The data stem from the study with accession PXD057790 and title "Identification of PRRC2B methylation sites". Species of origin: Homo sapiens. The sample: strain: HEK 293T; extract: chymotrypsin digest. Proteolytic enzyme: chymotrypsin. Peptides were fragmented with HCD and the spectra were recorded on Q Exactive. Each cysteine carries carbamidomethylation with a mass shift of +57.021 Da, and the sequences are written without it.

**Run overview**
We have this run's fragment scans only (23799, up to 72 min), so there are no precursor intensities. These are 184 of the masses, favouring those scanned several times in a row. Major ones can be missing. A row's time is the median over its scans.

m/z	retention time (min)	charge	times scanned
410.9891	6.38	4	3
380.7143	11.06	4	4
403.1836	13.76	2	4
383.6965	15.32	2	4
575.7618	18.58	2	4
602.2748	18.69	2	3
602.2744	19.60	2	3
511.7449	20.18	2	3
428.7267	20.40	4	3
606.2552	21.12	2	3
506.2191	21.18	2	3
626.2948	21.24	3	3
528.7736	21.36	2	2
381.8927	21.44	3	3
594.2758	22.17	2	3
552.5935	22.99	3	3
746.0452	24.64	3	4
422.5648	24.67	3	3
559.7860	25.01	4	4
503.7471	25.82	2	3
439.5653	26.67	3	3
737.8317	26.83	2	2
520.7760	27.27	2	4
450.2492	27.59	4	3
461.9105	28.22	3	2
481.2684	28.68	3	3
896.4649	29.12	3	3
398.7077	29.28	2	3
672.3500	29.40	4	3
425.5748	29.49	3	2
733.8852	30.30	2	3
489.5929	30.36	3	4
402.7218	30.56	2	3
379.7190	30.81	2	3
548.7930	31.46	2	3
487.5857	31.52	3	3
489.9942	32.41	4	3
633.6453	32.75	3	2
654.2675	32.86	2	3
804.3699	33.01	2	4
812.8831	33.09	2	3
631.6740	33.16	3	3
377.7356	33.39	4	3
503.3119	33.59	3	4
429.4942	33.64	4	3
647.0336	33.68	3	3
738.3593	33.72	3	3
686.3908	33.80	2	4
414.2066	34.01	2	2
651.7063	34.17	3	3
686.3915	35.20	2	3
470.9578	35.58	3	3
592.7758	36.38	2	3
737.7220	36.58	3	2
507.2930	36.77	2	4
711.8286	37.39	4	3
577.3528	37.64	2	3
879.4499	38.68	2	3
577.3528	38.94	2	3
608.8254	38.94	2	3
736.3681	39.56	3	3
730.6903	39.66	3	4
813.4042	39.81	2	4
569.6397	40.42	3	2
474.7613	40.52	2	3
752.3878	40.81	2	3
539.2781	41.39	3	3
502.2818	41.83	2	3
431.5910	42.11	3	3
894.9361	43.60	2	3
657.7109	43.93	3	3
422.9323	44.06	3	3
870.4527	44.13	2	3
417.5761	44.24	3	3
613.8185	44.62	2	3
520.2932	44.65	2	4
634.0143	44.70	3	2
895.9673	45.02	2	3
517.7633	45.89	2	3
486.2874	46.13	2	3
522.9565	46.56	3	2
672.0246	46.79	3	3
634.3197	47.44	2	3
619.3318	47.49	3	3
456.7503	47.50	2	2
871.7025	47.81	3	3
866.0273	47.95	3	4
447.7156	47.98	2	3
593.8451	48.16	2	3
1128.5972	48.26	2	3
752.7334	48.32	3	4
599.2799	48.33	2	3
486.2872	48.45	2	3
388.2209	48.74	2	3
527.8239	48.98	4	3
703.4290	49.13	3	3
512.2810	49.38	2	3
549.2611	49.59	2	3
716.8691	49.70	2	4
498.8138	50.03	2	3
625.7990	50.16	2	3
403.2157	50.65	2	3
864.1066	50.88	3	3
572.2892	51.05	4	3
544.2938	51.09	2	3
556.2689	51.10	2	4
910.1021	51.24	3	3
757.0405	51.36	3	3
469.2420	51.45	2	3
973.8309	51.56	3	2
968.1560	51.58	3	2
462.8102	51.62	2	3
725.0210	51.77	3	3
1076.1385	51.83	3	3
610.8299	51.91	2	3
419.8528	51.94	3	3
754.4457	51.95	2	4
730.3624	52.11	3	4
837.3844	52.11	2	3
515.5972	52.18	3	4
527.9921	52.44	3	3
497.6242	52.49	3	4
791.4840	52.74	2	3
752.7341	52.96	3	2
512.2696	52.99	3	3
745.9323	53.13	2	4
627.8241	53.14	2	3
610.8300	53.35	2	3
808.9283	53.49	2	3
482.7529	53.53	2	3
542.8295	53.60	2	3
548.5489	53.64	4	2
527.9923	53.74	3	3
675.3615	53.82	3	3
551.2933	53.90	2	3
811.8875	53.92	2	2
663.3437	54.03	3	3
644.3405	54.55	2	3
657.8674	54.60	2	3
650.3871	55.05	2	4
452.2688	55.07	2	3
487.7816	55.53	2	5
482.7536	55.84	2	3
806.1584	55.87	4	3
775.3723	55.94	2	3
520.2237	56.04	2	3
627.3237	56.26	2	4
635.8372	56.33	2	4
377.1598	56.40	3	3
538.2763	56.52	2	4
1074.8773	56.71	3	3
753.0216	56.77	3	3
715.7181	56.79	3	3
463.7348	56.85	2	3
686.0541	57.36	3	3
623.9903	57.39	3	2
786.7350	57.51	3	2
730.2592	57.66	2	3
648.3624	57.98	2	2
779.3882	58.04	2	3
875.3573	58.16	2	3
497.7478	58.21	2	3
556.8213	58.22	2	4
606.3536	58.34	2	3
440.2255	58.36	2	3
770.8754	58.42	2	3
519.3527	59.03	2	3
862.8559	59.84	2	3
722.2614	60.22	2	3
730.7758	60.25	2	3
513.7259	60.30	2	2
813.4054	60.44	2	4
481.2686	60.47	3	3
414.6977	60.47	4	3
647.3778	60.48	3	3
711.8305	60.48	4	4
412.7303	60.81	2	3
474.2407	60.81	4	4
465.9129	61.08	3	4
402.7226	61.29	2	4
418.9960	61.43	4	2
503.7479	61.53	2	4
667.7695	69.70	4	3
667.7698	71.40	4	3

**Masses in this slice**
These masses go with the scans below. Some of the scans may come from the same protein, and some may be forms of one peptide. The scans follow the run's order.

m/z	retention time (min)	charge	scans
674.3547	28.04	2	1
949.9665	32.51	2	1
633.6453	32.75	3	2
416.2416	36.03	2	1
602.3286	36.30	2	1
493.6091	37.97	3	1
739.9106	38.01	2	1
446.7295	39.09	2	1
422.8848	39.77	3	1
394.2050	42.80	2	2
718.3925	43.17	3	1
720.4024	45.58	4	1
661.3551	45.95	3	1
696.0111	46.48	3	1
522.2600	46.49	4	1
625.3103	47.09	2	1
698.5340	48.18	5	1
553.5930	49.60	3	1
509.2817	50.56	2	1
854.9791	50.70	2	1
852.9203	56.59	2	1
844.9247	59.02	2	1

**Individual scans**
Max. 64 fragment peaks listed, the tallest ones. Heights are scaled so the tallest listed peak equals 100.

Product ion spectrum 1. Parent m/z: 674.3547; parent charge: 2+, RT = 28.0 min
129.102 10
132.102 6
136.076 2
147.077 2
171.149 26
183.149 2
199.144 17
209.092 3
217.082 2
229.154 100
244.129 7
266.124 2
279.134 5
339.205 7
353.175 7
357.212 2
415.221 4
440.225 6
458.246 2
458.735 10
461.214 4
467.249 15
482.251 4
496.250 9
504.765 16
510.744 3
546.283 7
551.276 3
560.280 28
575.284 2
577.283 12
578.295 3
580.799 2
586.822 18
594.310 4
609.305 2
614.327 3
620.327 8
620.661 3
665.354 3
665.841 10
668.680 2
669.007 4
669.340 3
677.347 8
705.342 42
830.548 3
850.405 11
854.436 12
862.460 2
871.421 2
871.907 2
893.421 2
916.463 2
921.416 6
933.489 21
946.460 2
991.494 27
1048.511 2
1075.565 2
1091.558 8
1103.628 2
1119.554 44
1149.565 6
Best match: VVTDPRADHQPL
Assignment confidence: 99%
Close rivals: none
From: Small ribosomal subunit protein uS2 (RPSA, P08865) (or a close relative)
Peaks accounted for: y(1) 132.102, a(2) 171.149, b(2) 199.144, int TD 217.082, y(2) 229.154, int HQ 266.124, y(3)-H2O 339.205, y(3) 357.212, b(4) 415.221, int DPRA 440.225, y(8)-H2O 2+ 458.246, y(8)-NH3 2+ 458.735, y(8) 2+ 467.249, b(9) 2+ 496.250, b(10)-H2O 2+ 551.276, b(10) 2+ 560.280, y(10) 2+ 575.284, int PRADH 577.283, y(5) 609.305, precursor-H2O 2+ 665.354, precursor-NH3 2+ 665.841, int PRADHQ 705.342, b(8) 854.436, y(8)-NH3 916.463, y(8) 933.489, b(9) 991.494, y(9) 1048.511, a(10) 1091.558, b(10) 1119.554, y(10) 1149.565

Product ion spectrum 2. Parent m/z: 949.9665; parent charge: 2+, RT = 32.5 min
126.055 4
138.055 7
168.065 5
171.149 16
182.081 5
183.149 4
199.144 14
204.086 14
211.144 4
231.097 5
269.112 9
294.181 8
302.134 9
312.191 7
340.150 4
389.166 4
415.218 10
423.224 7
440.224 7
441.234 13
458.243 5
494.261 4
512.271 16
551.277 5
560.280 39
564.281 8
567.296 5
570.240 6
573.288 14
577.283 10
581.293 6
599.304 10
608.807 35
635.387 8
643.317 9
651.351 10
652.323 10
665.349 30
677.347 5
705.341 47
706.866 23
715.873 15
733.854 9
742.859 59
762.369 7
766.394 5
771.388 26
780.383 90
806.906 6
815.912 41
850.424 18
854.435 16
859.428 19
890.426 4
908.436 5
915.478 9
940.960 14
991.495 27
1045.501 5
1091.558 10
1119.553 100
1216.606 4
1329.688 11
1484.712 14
Relative to scan 1, the neutral mass is about 551.22 Da heavier. Recurring here: that scan's b(2), b(4), b(8), b(9), b(10) and b(10) 2+. Shifted by that mass, divided by the ion's charge: scan 1's y(2) to 780.383 (y(7) here), y(3) to 908.436 (y(8) here), y(8) to 1484.712 (y(13) here), y(8) 2+ to 742.859 (y(13) 2+ here).
Best match: VVTDPRADHQPLTEASY
Assignment confidence: 99%
Close rivals: none
From: Small ribosomal subunit protein uS2 (RPSA, P08865) (or a close relative)
Peaks accounted for: a(2) 171.149, y(1) 182.081, int PL-CO 183.149, b(2) 199.144, int PL 211.144, int TE 231.097, y(2) 269.112, int PLT-H2O 294.181, int TEA 302.134, int PLT 312.191, y(3) 340.150, int TEAS 389.166, b(4) 415.218, int DPRA 440.224, int PLTE 441.234, b(5)-H2O 494.261, b(5) 512.271, b(10)-H2O 2+ 551.277, b(10) 2+ 560.280, y(5) 570.240, int PRADH 577.283, int PLTEAS 599.304, b(11) 2+ 608.807, b(6)-NH3 651.351, b(12) 2+ 665.349, int PRADHQ 705.341, b(13)-H2O 2+ 706.866, b(13) 2+ 715.873, y(13)-H2O 2+ 733.854, y(13) 2+ 742.859, y(7)-H2O 762.369, b(14)-H2O 2+ 771.388, y(7) 780.383, b(15)-H2O 2+ 806.906, b(15) 2+ 815.912, b(16)-H2O 2+ 850.424, b(8) 854.435, b(16) 2+ 859.428, y(8)-H2O 890.426, y(8) 908.436, precursor-H2O 2+ 940.960, b(9) 991.495, y(9) 1045.501, a(10) 1091.558, b(10) 1119.553, b(11) 1216.606, b(12) 1329.688, y(13) 1484.712

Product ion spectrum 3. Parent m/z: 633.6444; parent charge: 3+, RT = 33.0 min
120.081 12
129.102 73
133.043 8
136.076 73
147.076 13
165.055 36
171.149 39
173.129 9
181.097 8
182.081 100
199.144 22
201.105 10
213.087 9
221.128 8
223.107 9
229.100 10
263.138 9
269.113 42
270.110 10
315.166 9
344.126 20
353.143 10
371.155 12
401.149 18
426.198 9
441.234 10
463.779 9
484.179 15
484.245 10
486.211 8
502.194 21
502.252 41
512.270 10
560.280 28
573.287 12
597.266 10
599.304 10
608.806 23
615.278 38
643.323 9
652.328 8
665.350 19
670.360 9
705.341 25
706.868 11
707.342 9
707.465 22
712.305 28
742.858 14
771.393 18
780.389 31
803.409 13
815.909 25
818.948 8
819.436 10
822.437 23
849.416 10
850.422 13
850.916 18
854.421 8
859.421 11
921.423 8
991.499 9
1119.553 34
The same neutral mass as scan 2, at another charge and at about the same time. Shared peaks include scan 2's b(10) 2+, b(11) 2+, b(12) 2+, b(15) 2+, b(16) 2+, y(1), y(2) and y(13) 2+.
Best match: VVTDPRADHQPLTEASY
Assignment confidence: 99%
Close rivals: none
From: Small ribosomal subunit protein uS2 (RPSA, P08865) (or a close relative)
Peaks accounted for: Imm-Y 136.076, a(2) 171.149, y(1) 182.081, b(2) 199.144, int DP 213.087, y(2) 269.113, int PLTE 441.234, b(5) 512.270, b(10) 2+ 560.280, int PLTEAS 599.304, b(11) 2+ 608.806, b(12) 2+ 665.350, int PRADHQ 705.341, b(13)-H2O 2+ 706.868, y(13) 2+ 742.858, b(14)-H2O 2+ 771.393, b(15) 2+ 815.909, b(16)-H2O 2+ 850.422, b(16)-NH3 2+ 850.916, b(16) 2+ 859.421, b(9) 991.499, b(10) 1119.553

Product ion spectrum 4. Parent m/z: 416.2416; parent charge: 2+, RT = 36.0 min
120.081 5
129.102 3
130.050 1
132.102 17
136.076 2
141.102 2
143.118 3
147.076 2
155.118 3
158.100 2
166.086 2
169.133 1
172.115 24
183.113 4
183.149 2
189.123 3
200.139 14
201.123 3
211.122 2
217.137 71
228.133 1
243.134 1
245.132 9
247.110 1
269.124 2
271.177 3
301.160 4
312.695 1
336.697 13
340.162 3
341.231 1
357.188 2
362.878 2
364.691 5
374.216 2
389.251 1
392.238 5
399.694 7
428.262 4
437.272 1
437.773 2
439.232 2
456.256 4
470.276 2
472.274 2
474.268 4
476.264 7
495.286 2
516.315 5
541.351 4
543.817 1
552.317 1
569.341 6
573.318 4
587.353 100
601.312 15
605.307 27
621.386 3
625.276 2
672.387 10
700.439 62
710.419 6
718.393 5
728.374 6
Best match: MLAREVL
Assignment confidence: 99%
Close rivals: none
From: Small ribosomal subunit protein uS2 (RPSA, P08865) (or a close relative)
Peaks accounted for: y(1) 132.102, a(2) 217.137, b(2) 245.132, b(5) 2+ 301.160, int LAR 341.231, int ARE 357.188, int AREV 456.256, int LARE 470.276, b(4) 472.274, y(4) 516.315, y(5)-H2O 569.341, a(5) 573.318, y(5) 587.353, b(5) 601.312, y(6) 700.439

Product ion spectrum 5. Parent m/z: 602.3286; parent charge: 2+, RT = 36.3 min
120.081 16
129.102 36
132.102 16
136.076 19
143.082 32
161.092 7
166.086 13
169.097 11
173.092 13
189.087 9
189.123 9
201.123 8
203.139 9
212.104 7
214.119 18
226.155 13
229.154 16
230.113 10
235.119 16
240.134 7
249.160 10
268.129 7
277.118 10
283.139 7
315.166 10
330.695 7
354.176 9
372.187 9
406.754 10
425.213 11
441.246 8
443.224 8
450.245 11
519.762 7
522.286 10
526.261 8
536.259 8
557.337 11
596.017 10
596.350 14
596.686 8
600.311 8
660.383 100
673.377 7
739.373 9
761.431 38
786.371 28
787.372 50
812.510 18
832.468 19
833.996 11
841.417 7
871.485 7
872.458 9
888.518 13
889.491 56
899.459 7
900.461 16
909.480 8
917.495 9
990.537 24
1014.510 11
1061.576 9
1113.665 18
Best match: AAATGATPIAGRF
Assignment confidence: 99%
Close rivals: none
From: Small ribosomal subunit protein uS2 (RPSA, P08865) (or a close relative)
Peaks accounted for: Imm-F 120.081, b(2) 143.082, y(1) 166.086, int AT 173.092, int ATG-H2O 212.104, b(3) 214.119, int ATG 230.113, b(4) 315.166, y(6) 2+ 330.695, b(5)-H2O 354.176, b(5) 372.187, b(6)-H2O 425.213, b(6) 443.224, y(4) 450.245, y(11)-H2O 2+ 522.286, b(7)-H2O 526.261, y(6) 660.383, y(7) 761.431, y(8) 832.468, y(9)-H2O 871.485, y(9)-NH3 872.458, y(9) 889.491, y(10) 990.537, y(11) 1061.576

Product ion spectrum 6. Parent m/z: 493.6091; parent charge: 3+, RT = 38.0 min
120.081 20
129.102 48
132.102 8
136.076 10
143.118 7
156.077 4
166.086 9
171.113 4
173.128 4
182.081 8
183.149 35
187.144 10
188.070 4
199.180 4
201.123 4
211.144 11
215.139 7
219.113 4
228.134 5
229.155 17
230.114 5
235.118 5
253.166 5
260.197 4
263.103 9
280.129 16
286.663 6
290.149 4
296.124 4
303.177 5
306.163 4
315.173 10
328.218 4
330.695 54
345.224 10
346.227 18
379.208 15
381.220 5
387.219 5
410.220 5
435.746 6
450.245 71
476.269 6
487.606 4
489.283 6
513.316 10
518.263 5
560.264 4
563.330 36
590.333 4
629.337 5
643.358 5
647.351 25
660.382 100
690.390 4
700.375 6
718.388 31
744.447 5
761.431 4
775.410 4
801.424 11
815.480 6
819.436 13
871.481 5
Against scan 5, the neutral mass is about 275.16 Da heavier. The peaks in common include scan 5's y(1), y(4), y(6), y(6) 2+ and y(7). Shifted by that mass: scan 5's b(3) to 489.283 (b(5) here), b(4) to 590.333 (b(6) here), b(5) to 647.351 (b(7) here), b(6) to 718.388 (b(8) here).
Best match: KFAAATGATPIAGRF
Assignment confidence: 99%
Close rivals: none
From: Small ribosomal subunit protein uS2 (RPSA, P08865) (or a close relative)
Peaks accounted for: Imm-F 120.081, y(1) 166.086, int PI-CO 183.149, int PI 211.144, int FA 219.113, int ATG 230.114, b(6)-H2O 2+ 286.663, int FAA 290.149, b(7)-H2O 2+ 315.173, y(6) 2+ 330.695, y(3) 379.208, y(7) 2+ 381.220, b(9) 2+ 410.220, y(4) 450.245, precursor-H2O 3+ 487.606, b(5) 489.283, y(5) 563.330, b(6) 590.333, b(7)-H2O 629.337, y(6)-NH3 643.358, b(7) 647.351, y(6) 660.382, a(8) 690.390, b(8)-H2O 700.375, b(8) 718.388, y(7) 761.431, b(9)-H2O 801.424, b(9) 819.436, y(9)-H2O 871.481

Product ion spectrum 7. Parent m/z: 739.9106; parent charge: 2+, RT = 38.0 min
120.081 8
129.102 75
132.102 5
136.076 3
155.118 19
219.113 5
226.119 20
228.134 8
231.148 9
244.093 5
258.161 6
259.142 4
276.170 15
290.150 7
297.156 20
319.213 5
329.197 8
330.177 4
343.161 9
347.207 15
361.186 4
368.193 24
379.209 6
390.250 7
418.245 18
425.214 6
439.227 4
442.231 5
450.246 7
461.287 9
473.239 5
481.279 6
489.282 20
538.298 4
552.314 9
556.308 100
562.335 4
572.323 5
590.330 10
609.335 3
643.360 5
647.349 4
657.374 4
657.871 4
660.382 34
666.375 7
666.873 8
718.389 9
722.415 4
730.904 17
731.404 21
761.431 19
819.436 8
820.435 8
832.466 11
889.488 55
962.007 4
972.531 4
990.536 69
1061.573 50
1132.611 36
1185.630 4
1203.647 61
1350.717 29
The same neutral mass as scan 6, in a different charge state and at about the same time. Shared peaks include that scan's b(6), b(7), b(8), b(9), y(3), y(4), y(6) and y(7).
Best match: KFAAATGATPIAGRF
Assignment confidence: 99%
Close rivals: none
From: Small ribosomal subunit protein uS2 (RPSA, P08865) (or a close relative)
Peaks accounted for: Imm-F 120.081, int FA 219.113, b(2)-H2O 258.161, b(2)-NH3 259.142, b(2) 276.170, int FAA 290.150, a(3) 319.213, b(3)-H2O 329.197, b(3)-NH3 330.177, b(3) 347.207, int FAAA 361.186, y(3) 379.209, a(4) 390.250, b(4) 418.245, y(4) 450.246, a(5) 461.287, b(5) 489.282, a(6) 562.335, b(6)-H2O 572.323, b(6) 590.330, y(6)-NH3 643.360, b(7) 647.349, b(14) 2+ 657.374, b(14) 2+ 13C 657.871, y(6) 660.382, b(8) 718.389, precursor-H2O 2+ 730.904, precursor-H2O 2+ 13C 731.404, y(7) 761.431, b(9) 819.436, b(9) 13C 820.435, y(8) 832.466, y(9) 889.488, y(10)-H2O 972.531, y(10) 990.536, y(11) 1061.573, y(12) 1132.611, y(13)-H2O 1185.630, y(13) 1203.647, y(14) 1350.717

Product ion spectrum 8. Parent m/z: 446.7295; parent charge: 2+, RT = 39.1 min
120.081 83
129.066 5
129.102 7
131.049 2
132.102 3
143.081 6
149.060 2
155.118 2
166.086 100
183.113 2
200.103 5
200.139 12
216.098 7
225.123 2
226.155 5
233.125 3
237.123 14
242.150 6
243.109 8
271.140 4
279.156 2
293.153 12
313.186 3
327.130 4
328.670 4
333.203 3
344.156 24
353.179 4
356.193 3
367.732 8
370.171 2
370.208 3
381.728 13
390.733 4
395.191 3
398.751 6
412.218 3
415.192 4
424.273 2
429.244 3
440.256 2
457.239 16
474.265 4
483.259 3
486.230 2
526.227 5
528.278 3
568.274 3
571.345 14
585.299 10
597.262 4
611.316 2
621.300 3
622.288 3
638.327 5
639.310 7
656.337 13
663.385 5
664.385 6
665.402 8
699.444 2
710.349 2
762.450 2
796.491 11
Best match: TNQIQAAF
Assignment confidence: 95%
Close rivals: none
From: Small ribosomal subunit protein uS2 (RPSA, P08865) (or a close relative)
Peaks accounted for: Imm-F 120.081, int AA 143.081, y(1) 166.086, int QA 200.103, b(2) 216.098, y(2) 237.123, int QI 242.150, int NQ 243.109, int QAA 271.140, int IQA 313.186, b(3)-NH3 327.130, b(3) 344.156, int NQI 356.193, int QIQ 370.208, a(4) 429.244, b(4) 457.239, b(5)-NH3 568.274, b(5) 585.299, b(6)-H2O 638.327, b(6)-NH3 639.310, b(6) 656.337, b(7)-NH3 710.349

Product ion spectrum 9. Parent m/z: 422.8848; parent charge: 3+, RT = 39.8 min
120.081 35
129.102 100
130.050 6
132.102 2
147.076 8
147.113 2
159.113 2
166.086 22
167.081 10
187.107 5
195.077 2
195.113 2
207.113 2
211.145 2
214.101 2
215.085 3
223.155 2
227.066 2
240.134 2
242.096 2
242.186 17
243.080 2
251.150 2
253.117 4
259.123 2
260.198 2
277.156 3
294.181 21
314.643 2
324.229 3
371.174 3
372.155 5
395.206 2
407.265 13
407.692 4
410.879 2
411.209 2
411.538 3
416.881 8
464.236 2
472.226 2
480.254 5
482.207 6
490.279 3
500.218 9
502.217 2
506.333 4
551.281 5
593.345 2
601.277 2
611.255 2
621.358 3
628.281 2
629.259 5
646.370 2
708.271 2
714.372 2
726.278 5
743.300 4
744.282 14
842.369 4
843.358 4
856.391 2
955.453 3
Best match: QMKEEDVLKF
Assignment confidence: 99%
Close rivals: none
From: Small ribosomal subunit protein uS2 (RPSA, P08865) (or a close relative)
Peaks accounted for: Imm-F 120.081, y(1) 166.086, b(2)-H2O 242.096, int LK 242.186, b(2)-NH3 243.080, b(4) 2+ 259.123, y(2)-NH3 277.156, y(2) 294.181, b(5)-H2O 2+ 314.643, b(3)-NH3 371.174, b(6)-H2O 2+ 372.155, y(3) 407.265, precursor-H2O 3+ 416.881, b(4)-NH3 500.218, int KEED 502.217, y(4) 506.333, b(9) 2+ 551.281, y(5) 621.358, b(5)-H2O 628.281, b(5)-NH3 629.259, b(6)-H2O 743.300, b(6)-NH3 744.282, b(7)-H2O 842.369, b(7)-NH3 843.358, b(8)-H2O 955.453

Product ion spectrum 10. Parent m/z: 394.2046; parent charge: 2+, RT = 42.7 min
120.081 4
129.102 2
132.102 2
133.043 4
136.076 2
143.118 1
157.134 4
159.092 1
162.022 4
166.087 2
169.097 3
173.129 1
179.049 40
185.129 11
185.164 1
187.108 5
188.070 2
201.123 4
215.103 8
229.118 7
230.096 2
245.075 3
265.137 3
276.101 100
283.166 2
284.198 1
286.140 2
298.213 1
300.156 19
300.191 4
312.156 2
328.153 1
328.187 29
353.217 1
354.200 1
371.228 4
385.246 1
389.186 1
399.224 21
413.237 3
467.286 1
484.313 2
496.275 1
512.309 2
Best match: VDIAIPC
Assignment confidence: 98%
Close rivals: none
From: Small ribosomal subunit protein uS2 (RPSA, P08865) (or a close relative)
Peaks accounted for: Imm-C(cam) 133.043, int IA-CO 157.134, y(1) 179.049, int IA 185.129, a(2) 187.108, int DI-CO 201.123, b(2) 215.103, int DI 229.118, y(2) 276.101, int IAI 298.213, int DIA 300.156, a(3) 300.191, b(3) 328.187, a(4) 371.228, y(3) 389.186, b(4) 399.224, int DIAI 413.237, a(5) 484.313, b(5) 512.309

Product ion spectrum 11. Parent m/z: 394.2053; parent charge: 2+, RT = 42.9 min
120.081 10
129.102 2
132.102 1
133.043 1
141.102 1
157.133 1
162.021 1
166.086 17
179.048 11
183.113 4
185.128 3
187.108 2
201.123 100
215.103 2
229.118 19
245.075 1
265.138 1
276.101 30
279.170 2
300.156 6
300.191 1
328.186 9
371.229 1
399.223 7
Same precursor as scan 10 and at about the same time. The peaks in common include scan 10's b(2), b(3), b(4), y(1) and y(2).
Best match: VDIAIPC
Assignment confidence: 99%
Close rivals: none
From: Small ribosomal subunit protein uS2 (RPSA, P08865) (or a close relative)
Peaks accounted for: Imm-C(cam) 133.043, y(1) 179.048, a(2) 187.108, b(2) 215.103, y(2) 276.101, int DIA 300.156, a(3) 300.191, b(3) 328.186, a(4) 371.229, b(4) 399.223

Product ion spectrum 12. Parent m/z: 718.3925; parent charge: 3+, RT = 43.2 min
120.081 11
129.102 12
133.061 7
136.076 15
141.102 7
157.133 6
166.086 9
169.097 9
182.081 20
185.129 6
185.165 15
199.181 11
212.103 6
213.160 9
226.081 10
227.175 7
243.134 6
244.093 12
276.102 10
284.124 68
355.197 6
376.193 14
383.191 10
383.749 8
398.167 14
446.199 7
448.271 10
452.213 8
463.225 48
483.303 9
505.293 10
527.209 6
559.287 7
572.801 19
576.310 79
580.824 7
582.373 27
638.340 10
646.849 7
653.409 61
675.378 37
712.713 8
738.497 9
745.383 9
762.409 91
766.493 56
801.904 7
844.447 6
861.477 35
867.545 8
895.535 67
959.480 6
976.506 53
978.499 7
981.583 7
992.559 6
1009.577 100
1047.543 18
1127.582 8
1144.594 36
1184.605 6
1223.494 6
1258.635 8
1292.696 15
Best match: AARAIVAIENPADVSVISSRN
Assignment confidence: 99%
Close rivals: none
From: Small ribosomal subunit protein uS2 (RPSA, P08865) (or a close relative)
Peaks accounted for: y(1) 133.061, int PA-CO 141.102, int AI-CO 157.133, int PA 169.097, int AI 185.129, int IV-CO 185.165, int NP 212.103, int IV 213.160, int EN-H2O 226.081, int IE 243.134, int EN 244.093, int PAD 284.124, y(3) 376.193, int PADV 383.191, b(8) 2+ 383.749, int NPAD 398.167, y(4)-NH3 446.199, b(9) 2+ 448.271, y(4) 463.225, b(5) 483.303, b(10) 2+ 505.293, y(5)-NH3 559.287, y(11) 2+ 572.801, y(5) 576.310, b(12)-NH3 2+ 580.824, b(6) 582.373, b(13)-NH3 2+ 638.340, b(13) 2+ 646.849, b(7) 653.409, y(6) 675.378, precursor-NH3 3+ 712.713, a(8) 738.497, y(7)-NH3 745.383, y(7) 762.409, b(8) 766.493, y(8)-NH3 844.447, y(8) 861.477, a(9) 867.545, b(9) 895.535, y(9)-NH3 959.480, y(9) 976.506, a(10) 981.583, b(10)-NH3 992.559, b(10) 1009.577, y(10) 1047.543, y(11) 1144.594, y(12) 1258.635, b(13) 1292.696

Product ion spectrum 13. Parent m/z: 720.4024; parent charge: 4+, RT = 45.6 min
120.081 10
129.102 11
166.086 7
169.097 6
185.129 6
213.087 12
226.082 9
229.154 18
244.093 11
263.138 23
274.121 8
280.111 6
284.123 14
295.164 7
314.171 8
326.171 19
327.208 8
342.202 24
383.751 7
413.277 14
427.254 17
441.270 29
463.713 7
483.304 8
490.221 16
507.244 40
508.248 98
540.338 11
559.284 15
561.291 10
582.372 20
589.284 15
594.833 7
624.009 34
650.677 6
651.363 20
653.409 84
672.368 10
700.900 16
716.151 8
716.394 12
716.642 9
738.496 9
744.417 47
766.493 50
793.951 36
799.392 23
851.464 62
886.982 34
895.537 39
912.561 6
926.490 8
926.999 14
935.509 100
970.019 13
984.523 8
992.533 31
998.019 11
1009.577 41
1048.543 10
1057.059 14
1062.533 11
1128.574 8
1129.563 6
Against scan 12, the neutral mass is about 725.42 Da heavier. Shared peaks include that scan's b(5), b(6), b(7), b(8), b(8) 2+, b(9) and b(10). Shifted by that mass, divided by the ion's charge: scan 12's y(11) 2+ to 935.509 (y(18) 2+ here).
Best match: AARAIVAIENPADVSVISSRNTGQRAVL
Assignment confidence: 90%
Close rivals: none
From: Small ribosomal subunit protein uS2 (RPSA, P08865) (or a close relative)
Peaks accounted for: int PA 169.097, int AI 185.129, int EN-H2O 226.082, int EN 244.093, int PAD 284.123, int AIE 314.171, b(7) 2+ 327.208, b(8) 2+ 383.751, b(5) 483.304, b(6) 582.372, y(18) 3+ 624.009, y(12) 2+ 651.363, b(7) 653.409, y(13) 2+ 700.900, precursor-NH3 4+ 716.151, a(8) 738.496, y(14) 2+ 744.417, b(8) 766.493, y(15) 2+ 793.951, y(16) 2+ 851.464, y(17) 2+ 886.982, b(9) 895.537, y(18)-NH3 2+ 926.999, y(18) 2+ 935.509, y(19) 2+ 992.533, b(10) 1009.577, y(20)-NH3 2+ 1048.543, y(20) 2+ 1057.059

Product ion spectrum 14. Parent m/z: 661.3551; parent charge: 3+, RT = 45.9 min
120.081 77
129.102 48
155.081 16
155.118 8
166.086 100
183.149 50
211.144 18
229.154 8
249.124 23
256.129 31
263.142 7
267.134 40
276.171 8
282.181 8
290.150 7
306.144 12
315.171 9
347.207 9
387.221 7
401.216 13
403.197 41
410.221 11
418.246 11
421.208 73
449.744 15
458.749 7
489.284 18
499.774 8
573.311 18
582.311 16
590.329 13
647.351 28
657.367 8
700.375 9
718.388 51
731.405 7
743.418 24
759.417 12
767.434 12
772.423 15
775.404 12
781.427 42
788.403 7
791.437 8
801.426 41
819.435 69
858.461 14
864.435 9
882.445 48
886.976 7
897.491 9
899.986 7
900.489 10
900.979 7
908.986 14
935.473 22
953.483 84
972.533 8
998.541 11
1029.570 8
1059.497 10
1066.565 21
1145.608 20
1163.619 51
Relative to scan 7, this peptide measures about 503.24 Da heavier. The peaks in common include scan 7's b(3), b(4), b(5), b(6), b(7), b(8), b(9) and b(14) 2+. Moved by the same mass: scan 7's y(3) to 882.445 (y(8) here), y(4) to 953.483 (y(9) here), y(6) to 1163.619 (y(11) here).
Best match: KFAAATGATPIAGRFTPGTF
Assignment confidence: 99%
Close rivals: none
From: Small ribosomal subunit protein uS2 (RPSA, P08865) (or a close relative)
Peaks accounted for: Imm-F 120.081, int PG 155.081, y(1) 166.086, int PI-CO 183.149, int PI 211.144, y(2)-H2O 249.124, int TPG 256.129, y(2) 267.134, b(2) 276.171, int PIA 282.181, int FAA 290.150, y(3)-H2O 306.144, b(7)-H2O 2+ 315.171, b(3) 347.207, b(4)-NH3 401.216, y(4)-H2O 403.197, b(9) 2+ 410.221, b(4) 418.246, y(4) 421.208, b(10)-H2O 2+ 449.744, b(10) 2+ 458.749, b(5) 489.284, y(11) 2+ 582.311, b(6) 590.329, b(7) 647.351, b(14) 2+ 657.367, b(8)-H2O 700.375, b(8) 718.388, b(16)-H2O 2+ 772.423, b(16) 2+ 781.427, a(9) 791.437, b(9)-H2O 801.426, b(9) 819.435, b(18) 2+ 858.461, y(8)-H2O 864.435, y(8) 882.445, b(19)-H2O 2+ 899.986, b(19)-H2O 2+ 13C 900.489, b(19) 2+ 908.986, y(9)-H2O 935.473, y(9) 953.483, b(11) 1029.570, y(10) 1066.565, y(11)-H2O 1145.608, y(11) 1163.619

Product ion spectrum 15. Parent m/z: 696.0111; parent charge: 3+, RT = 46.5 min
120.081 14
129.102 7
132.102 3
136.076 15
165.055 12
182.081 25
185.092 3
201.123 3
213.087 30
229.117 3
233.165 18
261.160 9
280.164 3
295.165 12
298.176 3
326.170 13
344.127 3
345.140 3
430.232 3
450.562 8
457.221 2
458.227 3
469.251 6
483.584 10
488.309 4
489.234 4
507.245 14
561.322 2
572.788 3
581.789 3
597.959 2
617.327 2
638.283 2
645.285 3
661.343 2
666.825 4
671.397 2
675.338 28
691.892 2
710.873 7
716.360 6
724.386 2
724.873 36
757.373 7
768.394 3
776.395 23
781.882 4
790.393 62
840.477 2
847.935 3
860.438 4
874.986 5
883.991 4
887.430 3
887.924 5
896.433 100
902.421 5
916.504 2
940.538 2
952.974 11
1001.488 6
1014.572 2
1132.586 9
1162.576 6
Best match: RGTISREHPWEVMPDLY
Assignment confidence: 90%
Close rivals: none
From: Small ribosomal subunit protein uS2 (RPSA, P08865) (or a close relative)
Peaks accounted for: Imm-Y 136.076, y(1) 182.081, int PD-CO 185.092, int IS 201.123, int PD 213.087, int EV 229.117, y(2) 295.165, int PDL 326.170, int MPD 344.127, b(8) 2+ 469.251, y(4)-H2O 489.234, y(4) 507.245, y(5) 638.283, b(11)-NH3 2+ 666.825, b(6) 671.397, b(11) 2+ 675.338, b(12)-NH3 2+ 716.360, b(12) 2+ 724.873, b(13)-NH3 2+ 781.882, b(13) 2+ 790.393, b(15)-H2O 2+ 887.430, b(15)-NH3 2+ 887.924, b(15) 2+ 896.433, b(16) 2+ 952.974

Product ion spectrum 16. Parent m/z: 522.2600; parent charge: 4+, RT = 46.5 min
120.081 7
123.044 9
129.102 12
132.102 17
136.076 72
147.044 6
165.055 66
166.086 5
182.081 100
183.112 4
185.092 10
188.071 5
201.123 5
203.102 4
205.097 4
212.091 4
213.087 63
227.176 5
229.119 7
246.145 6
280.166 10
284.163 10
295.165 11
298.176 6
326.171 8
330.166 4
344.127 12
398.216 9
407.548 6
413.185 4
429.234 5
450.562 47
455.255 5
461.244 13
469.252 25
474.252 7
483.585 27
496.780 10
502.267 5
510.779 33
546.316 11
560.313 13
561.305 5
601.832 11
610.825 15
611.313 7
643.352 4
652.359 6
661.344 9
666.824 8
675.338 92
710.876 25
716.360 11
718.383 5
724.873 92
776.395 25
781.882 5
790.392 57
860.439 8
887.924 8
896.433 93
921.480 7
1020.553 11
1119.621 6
The same neutral mass as scan 15, in a different charge state and at about the same time. The peaks in common include that scan's b(8) 2+, b(11) 2+, b(12) 2+, b(13) 2+, b(15) 2+, y(1) and y(2).
Best match: RGTISREHPWEVMPDLY
Assignment confidence: 90%
Close rivals: none
From: Small ribosomal subunit protein uS2 (RPSA, P08865) (or a close relative)
Peaks accounted for: Imm-Y 136.076, y(1) 182.081, int IS-H2O 183.112, int PD-CO 185.092, int IS 201.123, int PD 213.087, int EV 229.119, y(2) 295.165, int PDL 326.171, int MPD 344.127, b(10) 3+ 407.548, int PWE 413.185, b(11) 3+ 450.562, b(8) 2+ 469.252, b(12) 3+ 483.585, b(11)-NH3 2+ 666.824, b(11) 2+ 675.338, b(12)-NH3 2+ 716.360, b(12) 2+ 724.873, b(13)-NH3 2+ 781.882, b(13) 2+ 790.392, b(15)-NH3 2+ 887.924, b(15) 2+ 896.433

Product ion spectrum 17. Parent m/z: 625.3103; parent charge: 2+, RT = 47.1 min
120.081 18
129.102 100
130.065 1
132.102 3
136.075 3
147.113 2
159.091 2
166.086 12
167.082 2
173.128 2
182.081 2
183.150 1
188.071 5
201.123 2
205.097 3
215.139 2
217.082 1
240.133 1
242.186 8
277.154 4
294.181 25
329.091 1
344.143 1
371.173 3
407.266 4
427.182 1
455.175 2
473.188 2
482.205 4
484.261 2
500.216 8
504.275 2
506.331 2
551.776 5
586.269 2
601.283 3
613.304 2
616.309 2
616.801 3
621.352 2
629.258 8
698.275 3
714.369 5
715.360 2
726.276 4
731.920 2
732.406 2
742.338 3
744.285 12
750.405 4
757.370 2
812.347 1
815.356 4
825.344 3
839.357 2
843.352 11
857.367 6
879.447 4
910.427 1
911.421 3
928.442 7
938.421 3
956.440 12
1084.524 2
Relative to scan 9, the neutral mass is about 17.03 Da lighter. The peaks in common include scan 9's y(1), y(2), y(3), y(4) and y(5).
Best match: (pyro)-QMKEEDVLKF
Assignment confidence: 99%
Close rivals: none
From: Small ribosomal subunit protein uS2 (RPSA, P08865) (or a close relative)
Peaks accounted for: Imm-F 120.081, y(1) 166.086, int LK 242.186, y(2)-NH3 277.154, y(2) 294.181, int EDV 344.143, b(3) 371.173, y(3) 407.266, int EEDV 473.188, b(4)-H2O 482.205, b(4) 500.216, y(8) 2+ 504.275, y(4) 506.331, precursor-H2O 2+ 616.309, precursor-NH3 2+ 616.801, y(5) 621.352, b(5) 629.258, b(6)-H2O 726.276, b(6) 744.285, y(6) 750.405, a(7) 815.356, b(7)-H2O 825.344, b(7) 843.352, y(7) 879.447, a(8) 928.442, b(8)-H2O 938.421, b(8) 956.440, b(9) 1084.524

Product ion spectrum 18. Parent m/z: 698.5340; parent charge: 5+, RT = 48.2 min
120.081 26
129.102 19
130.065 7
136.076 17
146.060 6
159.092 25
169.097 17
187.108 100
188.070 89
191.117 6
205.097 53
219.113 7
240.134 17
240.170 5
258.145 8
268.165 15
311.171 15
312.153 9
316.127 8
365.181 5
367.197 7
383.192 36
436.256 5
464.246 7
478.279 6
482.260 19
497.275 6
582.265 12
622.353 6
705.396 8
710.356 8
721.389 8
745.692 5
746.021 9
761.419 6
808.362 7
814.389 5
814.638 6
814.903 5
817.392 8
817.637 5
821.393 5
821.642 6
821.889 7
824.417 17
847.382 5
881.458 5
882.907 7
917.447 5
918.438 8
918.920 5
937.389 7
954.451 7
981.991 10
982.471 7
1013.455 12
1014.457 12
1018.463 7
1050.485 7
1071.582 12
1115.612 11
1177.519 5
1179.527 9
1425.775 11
Best match: FYRDPEEIEKEEQAAAEKAVTKEEFQGEW isolated at M+2
Assignment confidence: 90%
Close rivals: none
From: Small ribosomal subunit protein uS2 (RPSA, P08865) (or a close relative)
Peaks accounted for: Imm-F 120.081, Imm-Y 136.076, Imm-W 159.092, y(1) 205.097, y(2)-H2O 316.127, b(4) 582.265, b(19) 3+ 745.692, b(19) 3+ 13C 746.021, b(6) 808.362, y(14)-H2O 2+ 817.392, b(13) 2+ 847.382, b(14) 2+ 882.907, b(7) 937.389, b(17) 2+ 1018.463, b(8) 1050.485, b(9) 1179.527

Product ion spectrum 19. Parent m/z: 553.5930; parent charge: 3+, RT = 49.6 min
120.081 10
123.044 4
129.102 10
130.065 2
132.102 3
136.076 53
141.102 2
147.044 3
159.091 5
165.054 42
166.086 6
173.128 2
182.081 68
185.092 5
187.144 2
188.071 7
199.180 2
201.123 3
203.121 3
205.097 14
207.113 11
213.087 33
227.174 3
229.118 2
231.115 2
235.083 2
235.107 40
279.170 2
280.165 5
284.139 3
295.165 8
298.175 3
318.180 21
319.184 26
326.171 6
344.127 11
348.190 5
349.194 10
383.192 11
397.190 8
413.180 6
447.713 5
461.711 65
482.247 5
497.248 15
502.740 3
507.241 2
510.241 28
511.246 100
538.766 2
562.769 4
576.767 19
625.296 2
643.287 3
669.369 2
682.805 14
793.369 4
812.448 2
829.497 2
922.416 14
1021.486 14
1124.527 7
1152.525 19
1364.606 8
Relative to scan 16, this peptide measures about 427.25 Da lighter. The peaks in common include that scan's y(1) and y(2). Shifted by that mass, divided by the ion's charge: scan 16's b(11) 2+ to 461.711 (b(7) 2+ here), b(12) 2+ to 511.246 (b(8) 2+ here), b(13) 2+ to 576.767 (b(9) 2+ here), b(15) 2+ to 682.805 (b(11) 2+ here).
Best match: SREHPWEVMPDLY
Assignment confidence: 99%
Close rivals: none
From: Small ribosomal subunit protein uS2 (RPSA, P08865) (or a close relative)
Peaks accounted for: Imm-Y 136.076, Imm-W 159.091, y(1) 182.081, int PD-CO 185.092, int EV-CO 201.123, int VM-CO 203.121, int PD 213.087, int EV 229.118, int VM 231.115, int PW 284.139, y(2) 295.165, int PDL 326.171, int MPD 344.127, b(6) 2+ 397.190, int PWE 413.180, b(7) 2+ 461.711, a(4) 482.247, y(4) 507.241, b(4) 510.241, b(8) 2+ 511.246, b(9) 2+ 576.767, b(10) 2+ 625.296, int PWEVM 643.287, b(11) 2+ 682.805, b(6) 793.369, b(7) 922.416, b(8) 1021.486, a(9) 1124.527, b(9) 1152.525, b(11) 1364.606

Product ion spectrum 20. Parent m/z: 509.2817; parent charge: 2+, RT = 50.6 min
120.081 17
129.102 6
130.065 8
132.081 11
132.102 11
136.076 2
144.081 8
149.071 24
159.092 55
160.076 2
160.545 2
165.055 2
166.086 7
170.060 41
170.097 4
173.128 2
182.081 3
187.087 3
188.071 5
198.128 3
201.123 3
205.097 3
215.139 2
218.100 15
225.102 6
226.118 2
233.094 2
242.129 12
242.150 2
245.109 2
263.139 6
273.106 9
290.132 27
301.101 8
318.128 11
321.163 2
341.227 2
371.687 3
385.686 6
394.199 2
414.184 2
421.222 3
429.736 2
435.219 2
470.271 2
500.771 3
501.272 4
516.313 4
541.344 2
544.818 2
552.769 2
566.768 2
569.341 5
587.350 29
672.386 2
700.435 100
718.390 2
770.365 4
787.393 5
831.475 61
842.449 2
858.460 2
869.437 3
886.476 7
Against scan 4, this peptide measures about 186.08 Da heavier. Recurring here: scan 4's y(1), y(4), y(5) and y(6). Shifted by that mass, divided by the ion's charge: scan 4's b(5) to 787.393 (b(6) here), b(5) 2+ to 394.199 (b(6) 2+ here).
Best match: WMLAREVL
Assignment confidence: 99%
Close rivals: none
From: Small ribosomal subunit protein uS2 (RPSA, P08865) (or a close relative)
Peaks accounted for: y(1) 132.102, Imm-W 159.092, a(2) 290.132, b(2) 318.128, b(5)-NH3 2+ 321.163, int LAR 341.227, b(6)-NH3 2+ 385.686, b(6) 2+ 394.199, b(7)-NH3 2+ 435.219, int LARE 470.271, precursor-NH3 2+ 500.771, y(4) 516.313, y(5)-H2O 569.341, y(5) 587.350, y(6) 700.435, b(6)-NH3 770.365, b(6) 787.393, y(7) 831.475, b(7)-NH3 869.437

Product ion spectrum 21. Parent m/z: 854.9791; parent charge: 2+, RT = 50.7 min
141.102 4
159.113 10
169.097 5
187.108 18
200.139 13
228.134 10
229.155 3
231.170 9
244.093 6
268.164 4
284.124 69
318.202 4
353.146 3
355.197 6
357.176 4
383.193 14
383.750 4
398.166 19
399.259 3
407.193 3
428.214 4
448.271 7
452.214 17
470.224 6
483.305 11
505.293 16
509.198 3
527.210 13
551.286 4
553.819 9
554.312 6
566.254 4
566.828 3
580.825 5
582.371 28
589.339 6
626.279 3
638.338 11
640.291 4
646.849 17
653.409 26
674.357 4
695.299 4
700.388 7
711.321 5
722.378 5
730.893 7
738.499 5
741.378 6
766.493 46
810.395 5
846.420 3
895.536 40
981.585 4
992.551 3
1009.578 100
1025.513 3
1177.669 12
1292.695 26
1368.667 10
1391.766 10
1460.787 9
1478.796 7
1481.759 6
Against scan 12, the neutral mass is about 444.21 Da lighter. Recurring here: that scan's b(8), b(8) 2+, b(9), b(9) 2+, b(10), b(10) 2+, b(13) and b(13) 2+. Moved by the same mass: that scan's y(6) to 231.170 (y(2) here), y(7) to 318.202 (y(3) here), y(11) to 700.388 (y(7) here).
Best match: AARAIVAIENPADVSVI
Assignment confidence: 99%
Close rivals: none
From: Small ribosomal subunit protein uS2 (RPSA, P08865) (or a close relative)
Peaks accounted for: int PA-CO 141.102, int VS-CO 159.113, int PA 169.097, int VS 187.108, y(2) 231.170, int EN 244.093, int PAD 284.124, y(3) 318.202, int IEN 357.176, int PADV 383.193, b(8) 2+ 383.750, int NPAD 398.166, y(4)-H2O 399.259, int AIEN 428.214, b(9) 2+ 448.271, int PADVS 470.224, b(5) 483.305, b(10) 2+ 505.293, b(11) 2+ 553.819, b(12)-NH3 2+ 580.825, b(6) 582.371, b(12) 2+ 589.339, b(13)-NH3 2+ 638.338, b(13) 2+ 646.849, b(7) 653.409, y(7) 700.388, b(15)-H2O 2+ 730.893, a(8) 738.499, b(8) 766.493, b(9) 895.536, a(10) 981.585, b(10)-NH3 992.551, b(10) 1009.578, b(12) 1177.669, b(13) 1292.695, b(14) 1391.766, b(15)-H2O 1460.787, b(15) 1478.796

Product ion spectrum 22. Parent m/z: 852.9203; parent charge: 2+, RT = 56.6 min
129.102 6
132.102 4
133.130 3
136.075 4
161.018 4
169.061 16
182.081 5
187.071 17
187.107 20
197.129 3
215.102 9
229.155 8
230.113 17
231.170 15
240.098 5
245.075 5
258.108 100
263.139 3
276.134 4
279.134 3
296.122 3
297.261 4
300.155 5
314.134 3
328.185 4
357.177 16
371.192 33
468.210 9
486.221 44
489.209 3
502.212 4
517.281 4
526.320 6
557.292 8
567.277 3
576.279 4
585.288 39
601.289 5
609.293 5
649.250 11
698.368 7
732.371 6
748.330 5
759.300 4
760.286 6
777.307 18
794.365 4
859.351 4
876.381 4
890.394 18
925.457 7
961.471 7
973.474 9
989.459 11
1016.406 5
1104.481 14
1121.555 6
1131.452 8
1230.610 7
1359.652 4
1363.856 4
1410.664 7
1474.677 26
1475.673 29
Best match: (ac)-SGALDVLQM(ox)KEEDVL
Assignment confidence: 99%
Close rivals: none
From: Small ribosomal subunit protein uS2 (RPSA, P08865) (or a close relative)
Peaks accounted for: y(1) 132.102, b(2)-H2O 169.061, b(2) 187.071, int DV-CO 187.107, int DV 215.102, a(3) 230.113, y(2) 231.170, b(3)-H2O 240.098, int ED 245.075, b(3) 258.108, int ALD 300.155, y(3)-H2O 328.185, int GALD 357.177, b(4) 371.192, b(5)-H2O 468.210, b(5) 486.221, int KEED 502.212, int LQM(ox)K 517.281, a(6) 557.292, b(6)-H2O 567.277, b(6) 585.288, b(7) 698.368, y(6) 732.371, b(9) 973.474, y(8)-H2O 989.459, b(11) 1230.610, b(12) 1359.652, b(13) 1474.677, b(13) 13C 1475.673

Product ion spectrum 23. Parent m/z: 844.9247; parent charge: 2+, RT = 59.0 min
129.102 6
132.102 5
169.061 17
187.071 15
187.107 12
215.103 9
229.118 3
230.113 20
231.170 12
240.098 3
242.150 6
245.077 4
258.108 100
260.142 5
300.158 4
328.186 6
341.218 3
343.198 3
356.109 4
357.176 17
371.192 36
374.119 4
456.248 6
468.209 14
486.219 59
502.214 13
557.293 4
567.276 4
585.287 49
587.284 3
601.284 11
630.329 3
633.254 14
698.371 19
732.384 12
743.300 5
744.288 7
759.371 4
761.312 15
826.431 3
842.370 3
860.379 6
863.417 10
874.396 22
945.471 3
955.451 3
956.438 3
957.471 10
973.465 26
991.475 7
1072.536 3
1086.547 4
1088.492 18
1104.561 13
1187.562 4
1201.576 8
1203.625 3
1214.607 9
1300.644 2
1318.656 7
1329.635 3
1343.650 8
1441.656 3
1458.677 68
Relative to scan 22, this peptide measures about 15.99 Da lighter. The peaks in common include scan 22's b(3), b(4), b(5), b(6), b(7), y(1), y(2) and y(6). Shifted by that mass: scan 22's b(9) to 957.471, b(11) to 1214.607, b(12) to 1343.650, b(13) to 1458.677.
Best match: (ac)-SGALDVLQMKEEDVL
Assignment confidence: 99%
Close rivals: none
From: Small ribosomal subunit protein uS2 (RPSA, P08865) (or a close relative)
Peaks accounted for: y(1) 132.102, b(2)-H2O 169.061, b(2) 187.071, int DV-CO 187.107, int DV 215.103, int LD 229.118, a(3) 230.113, y(2) 231.170, b(3)-H2O 240.098, int LQ 242.150, int ED 245.077, b(3) 258.108, int MK 260.142, y(3)-H2O 328.186, int VLQ 341.218, a(4) 343.198, int EED-H2O 356.109, int GALD 357.176, b(4) 371.192, int EED 374.119, int DVLQ 456.248, b(5)-H2O 468.209, b(5) 486.219, int KEED 502.214, a(6) 557.293, b(6)-H2O 567.276, b(6) 585.287, b(7) 698.371, y(6) 732.384, b(8) 826.431, y(7) 863.417, b(9) 957.471, y(8)-H2O 973.465, y(8) 991.475, y(9)-H2O 1086.547, y(9) 1104.561, y(10) 1203.625, b(11) 1214.607, y(11)-H2O 1300.644, y(11) 1318.656, b(12) 1343.650, b(13)-NH3 1441.656, b(13) 1458.677

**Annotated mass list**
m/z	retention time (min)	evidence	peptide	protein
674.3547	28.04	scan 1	VVTDPRADHQPL	RPSA (or a close relative)
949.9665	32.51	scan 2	VVTDPRADHQPLTEASY	RPSA (or a close relative)
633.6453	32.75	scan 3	VVTDPRADHQPLTEASY	RPSA (or a close relative)
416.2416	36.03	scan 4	MLAREVL	RPSA (or a close relative)
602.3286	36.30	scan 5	AAATGATPIAGRF	RPSA (or a close relative)
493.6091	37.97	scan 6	KFAAATGATPIAGRF	RPSA (or a close relative)
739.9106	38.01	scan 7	KFAAATGATPIAGRF	RPSA (or a close relative)
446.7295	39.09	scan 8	TNQIQAAF	RPSA (or a close relative)
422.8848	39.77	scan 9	QMKEEDVLKF	RPSA (or a close relative)
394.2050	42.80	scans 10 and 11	VDIAIPC	RPSA (or a close relative)
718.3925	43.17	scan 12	AARAIVAIENPADVSVISSRN	RPSA (or a close relative)
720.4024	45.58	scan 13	AARAIVAIENPADVSVISSRNTGQRAVL	RPSA (or a close relative)
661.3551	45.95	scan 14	KFAAATGATPIAGRFTPGTF	RPSA (or a close relative)
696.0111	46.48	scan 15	RGTISREHPWEVMPDLY	RPSA (or a close relative)
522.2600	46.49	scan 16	RGTISREHPWEVMPDLY	RPSA (or a close relative)
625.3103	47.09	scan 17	(pyro)-QMKEEDVLKF	RPSA (or a close relative)
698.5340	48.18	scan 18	FYRDPEEIEKEEQAAAEKAVTKEEFQGEW isolated at M+2	RPSA (or a close relative)
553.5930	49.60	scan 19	SREHPWEVMPDLY	RPSA (or a close relative)
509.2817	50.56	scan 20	WMLAREVL	RPSA (or a close relative)
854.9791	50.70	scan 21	AARAIVAIENPADVSVI	RPSA (or a close relative)
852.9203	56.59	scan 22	(ac)-SGALDVLQM(ox)KEEDVL	RPSA (or a close relative)
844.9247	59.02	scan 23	(ac)-SGALDVLQMKEEDVL	RPSA (or a close relative)

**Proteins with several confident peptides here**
- Scans 1, 2, 3, 4, 5, 6, 7, 8, 9, 10, 11, 12, 13, 14, 15, 16, 17, 18, 19, 20, 21, 22 and 23: 17 peptides of Small ribosomal subunit protein uS2 (RPSA, P08865). These scans cover residues 2-18, 61-116, 123-139, 157-163, 176-183 and 186-231 of its 295 residues. Each could also come from a close relative.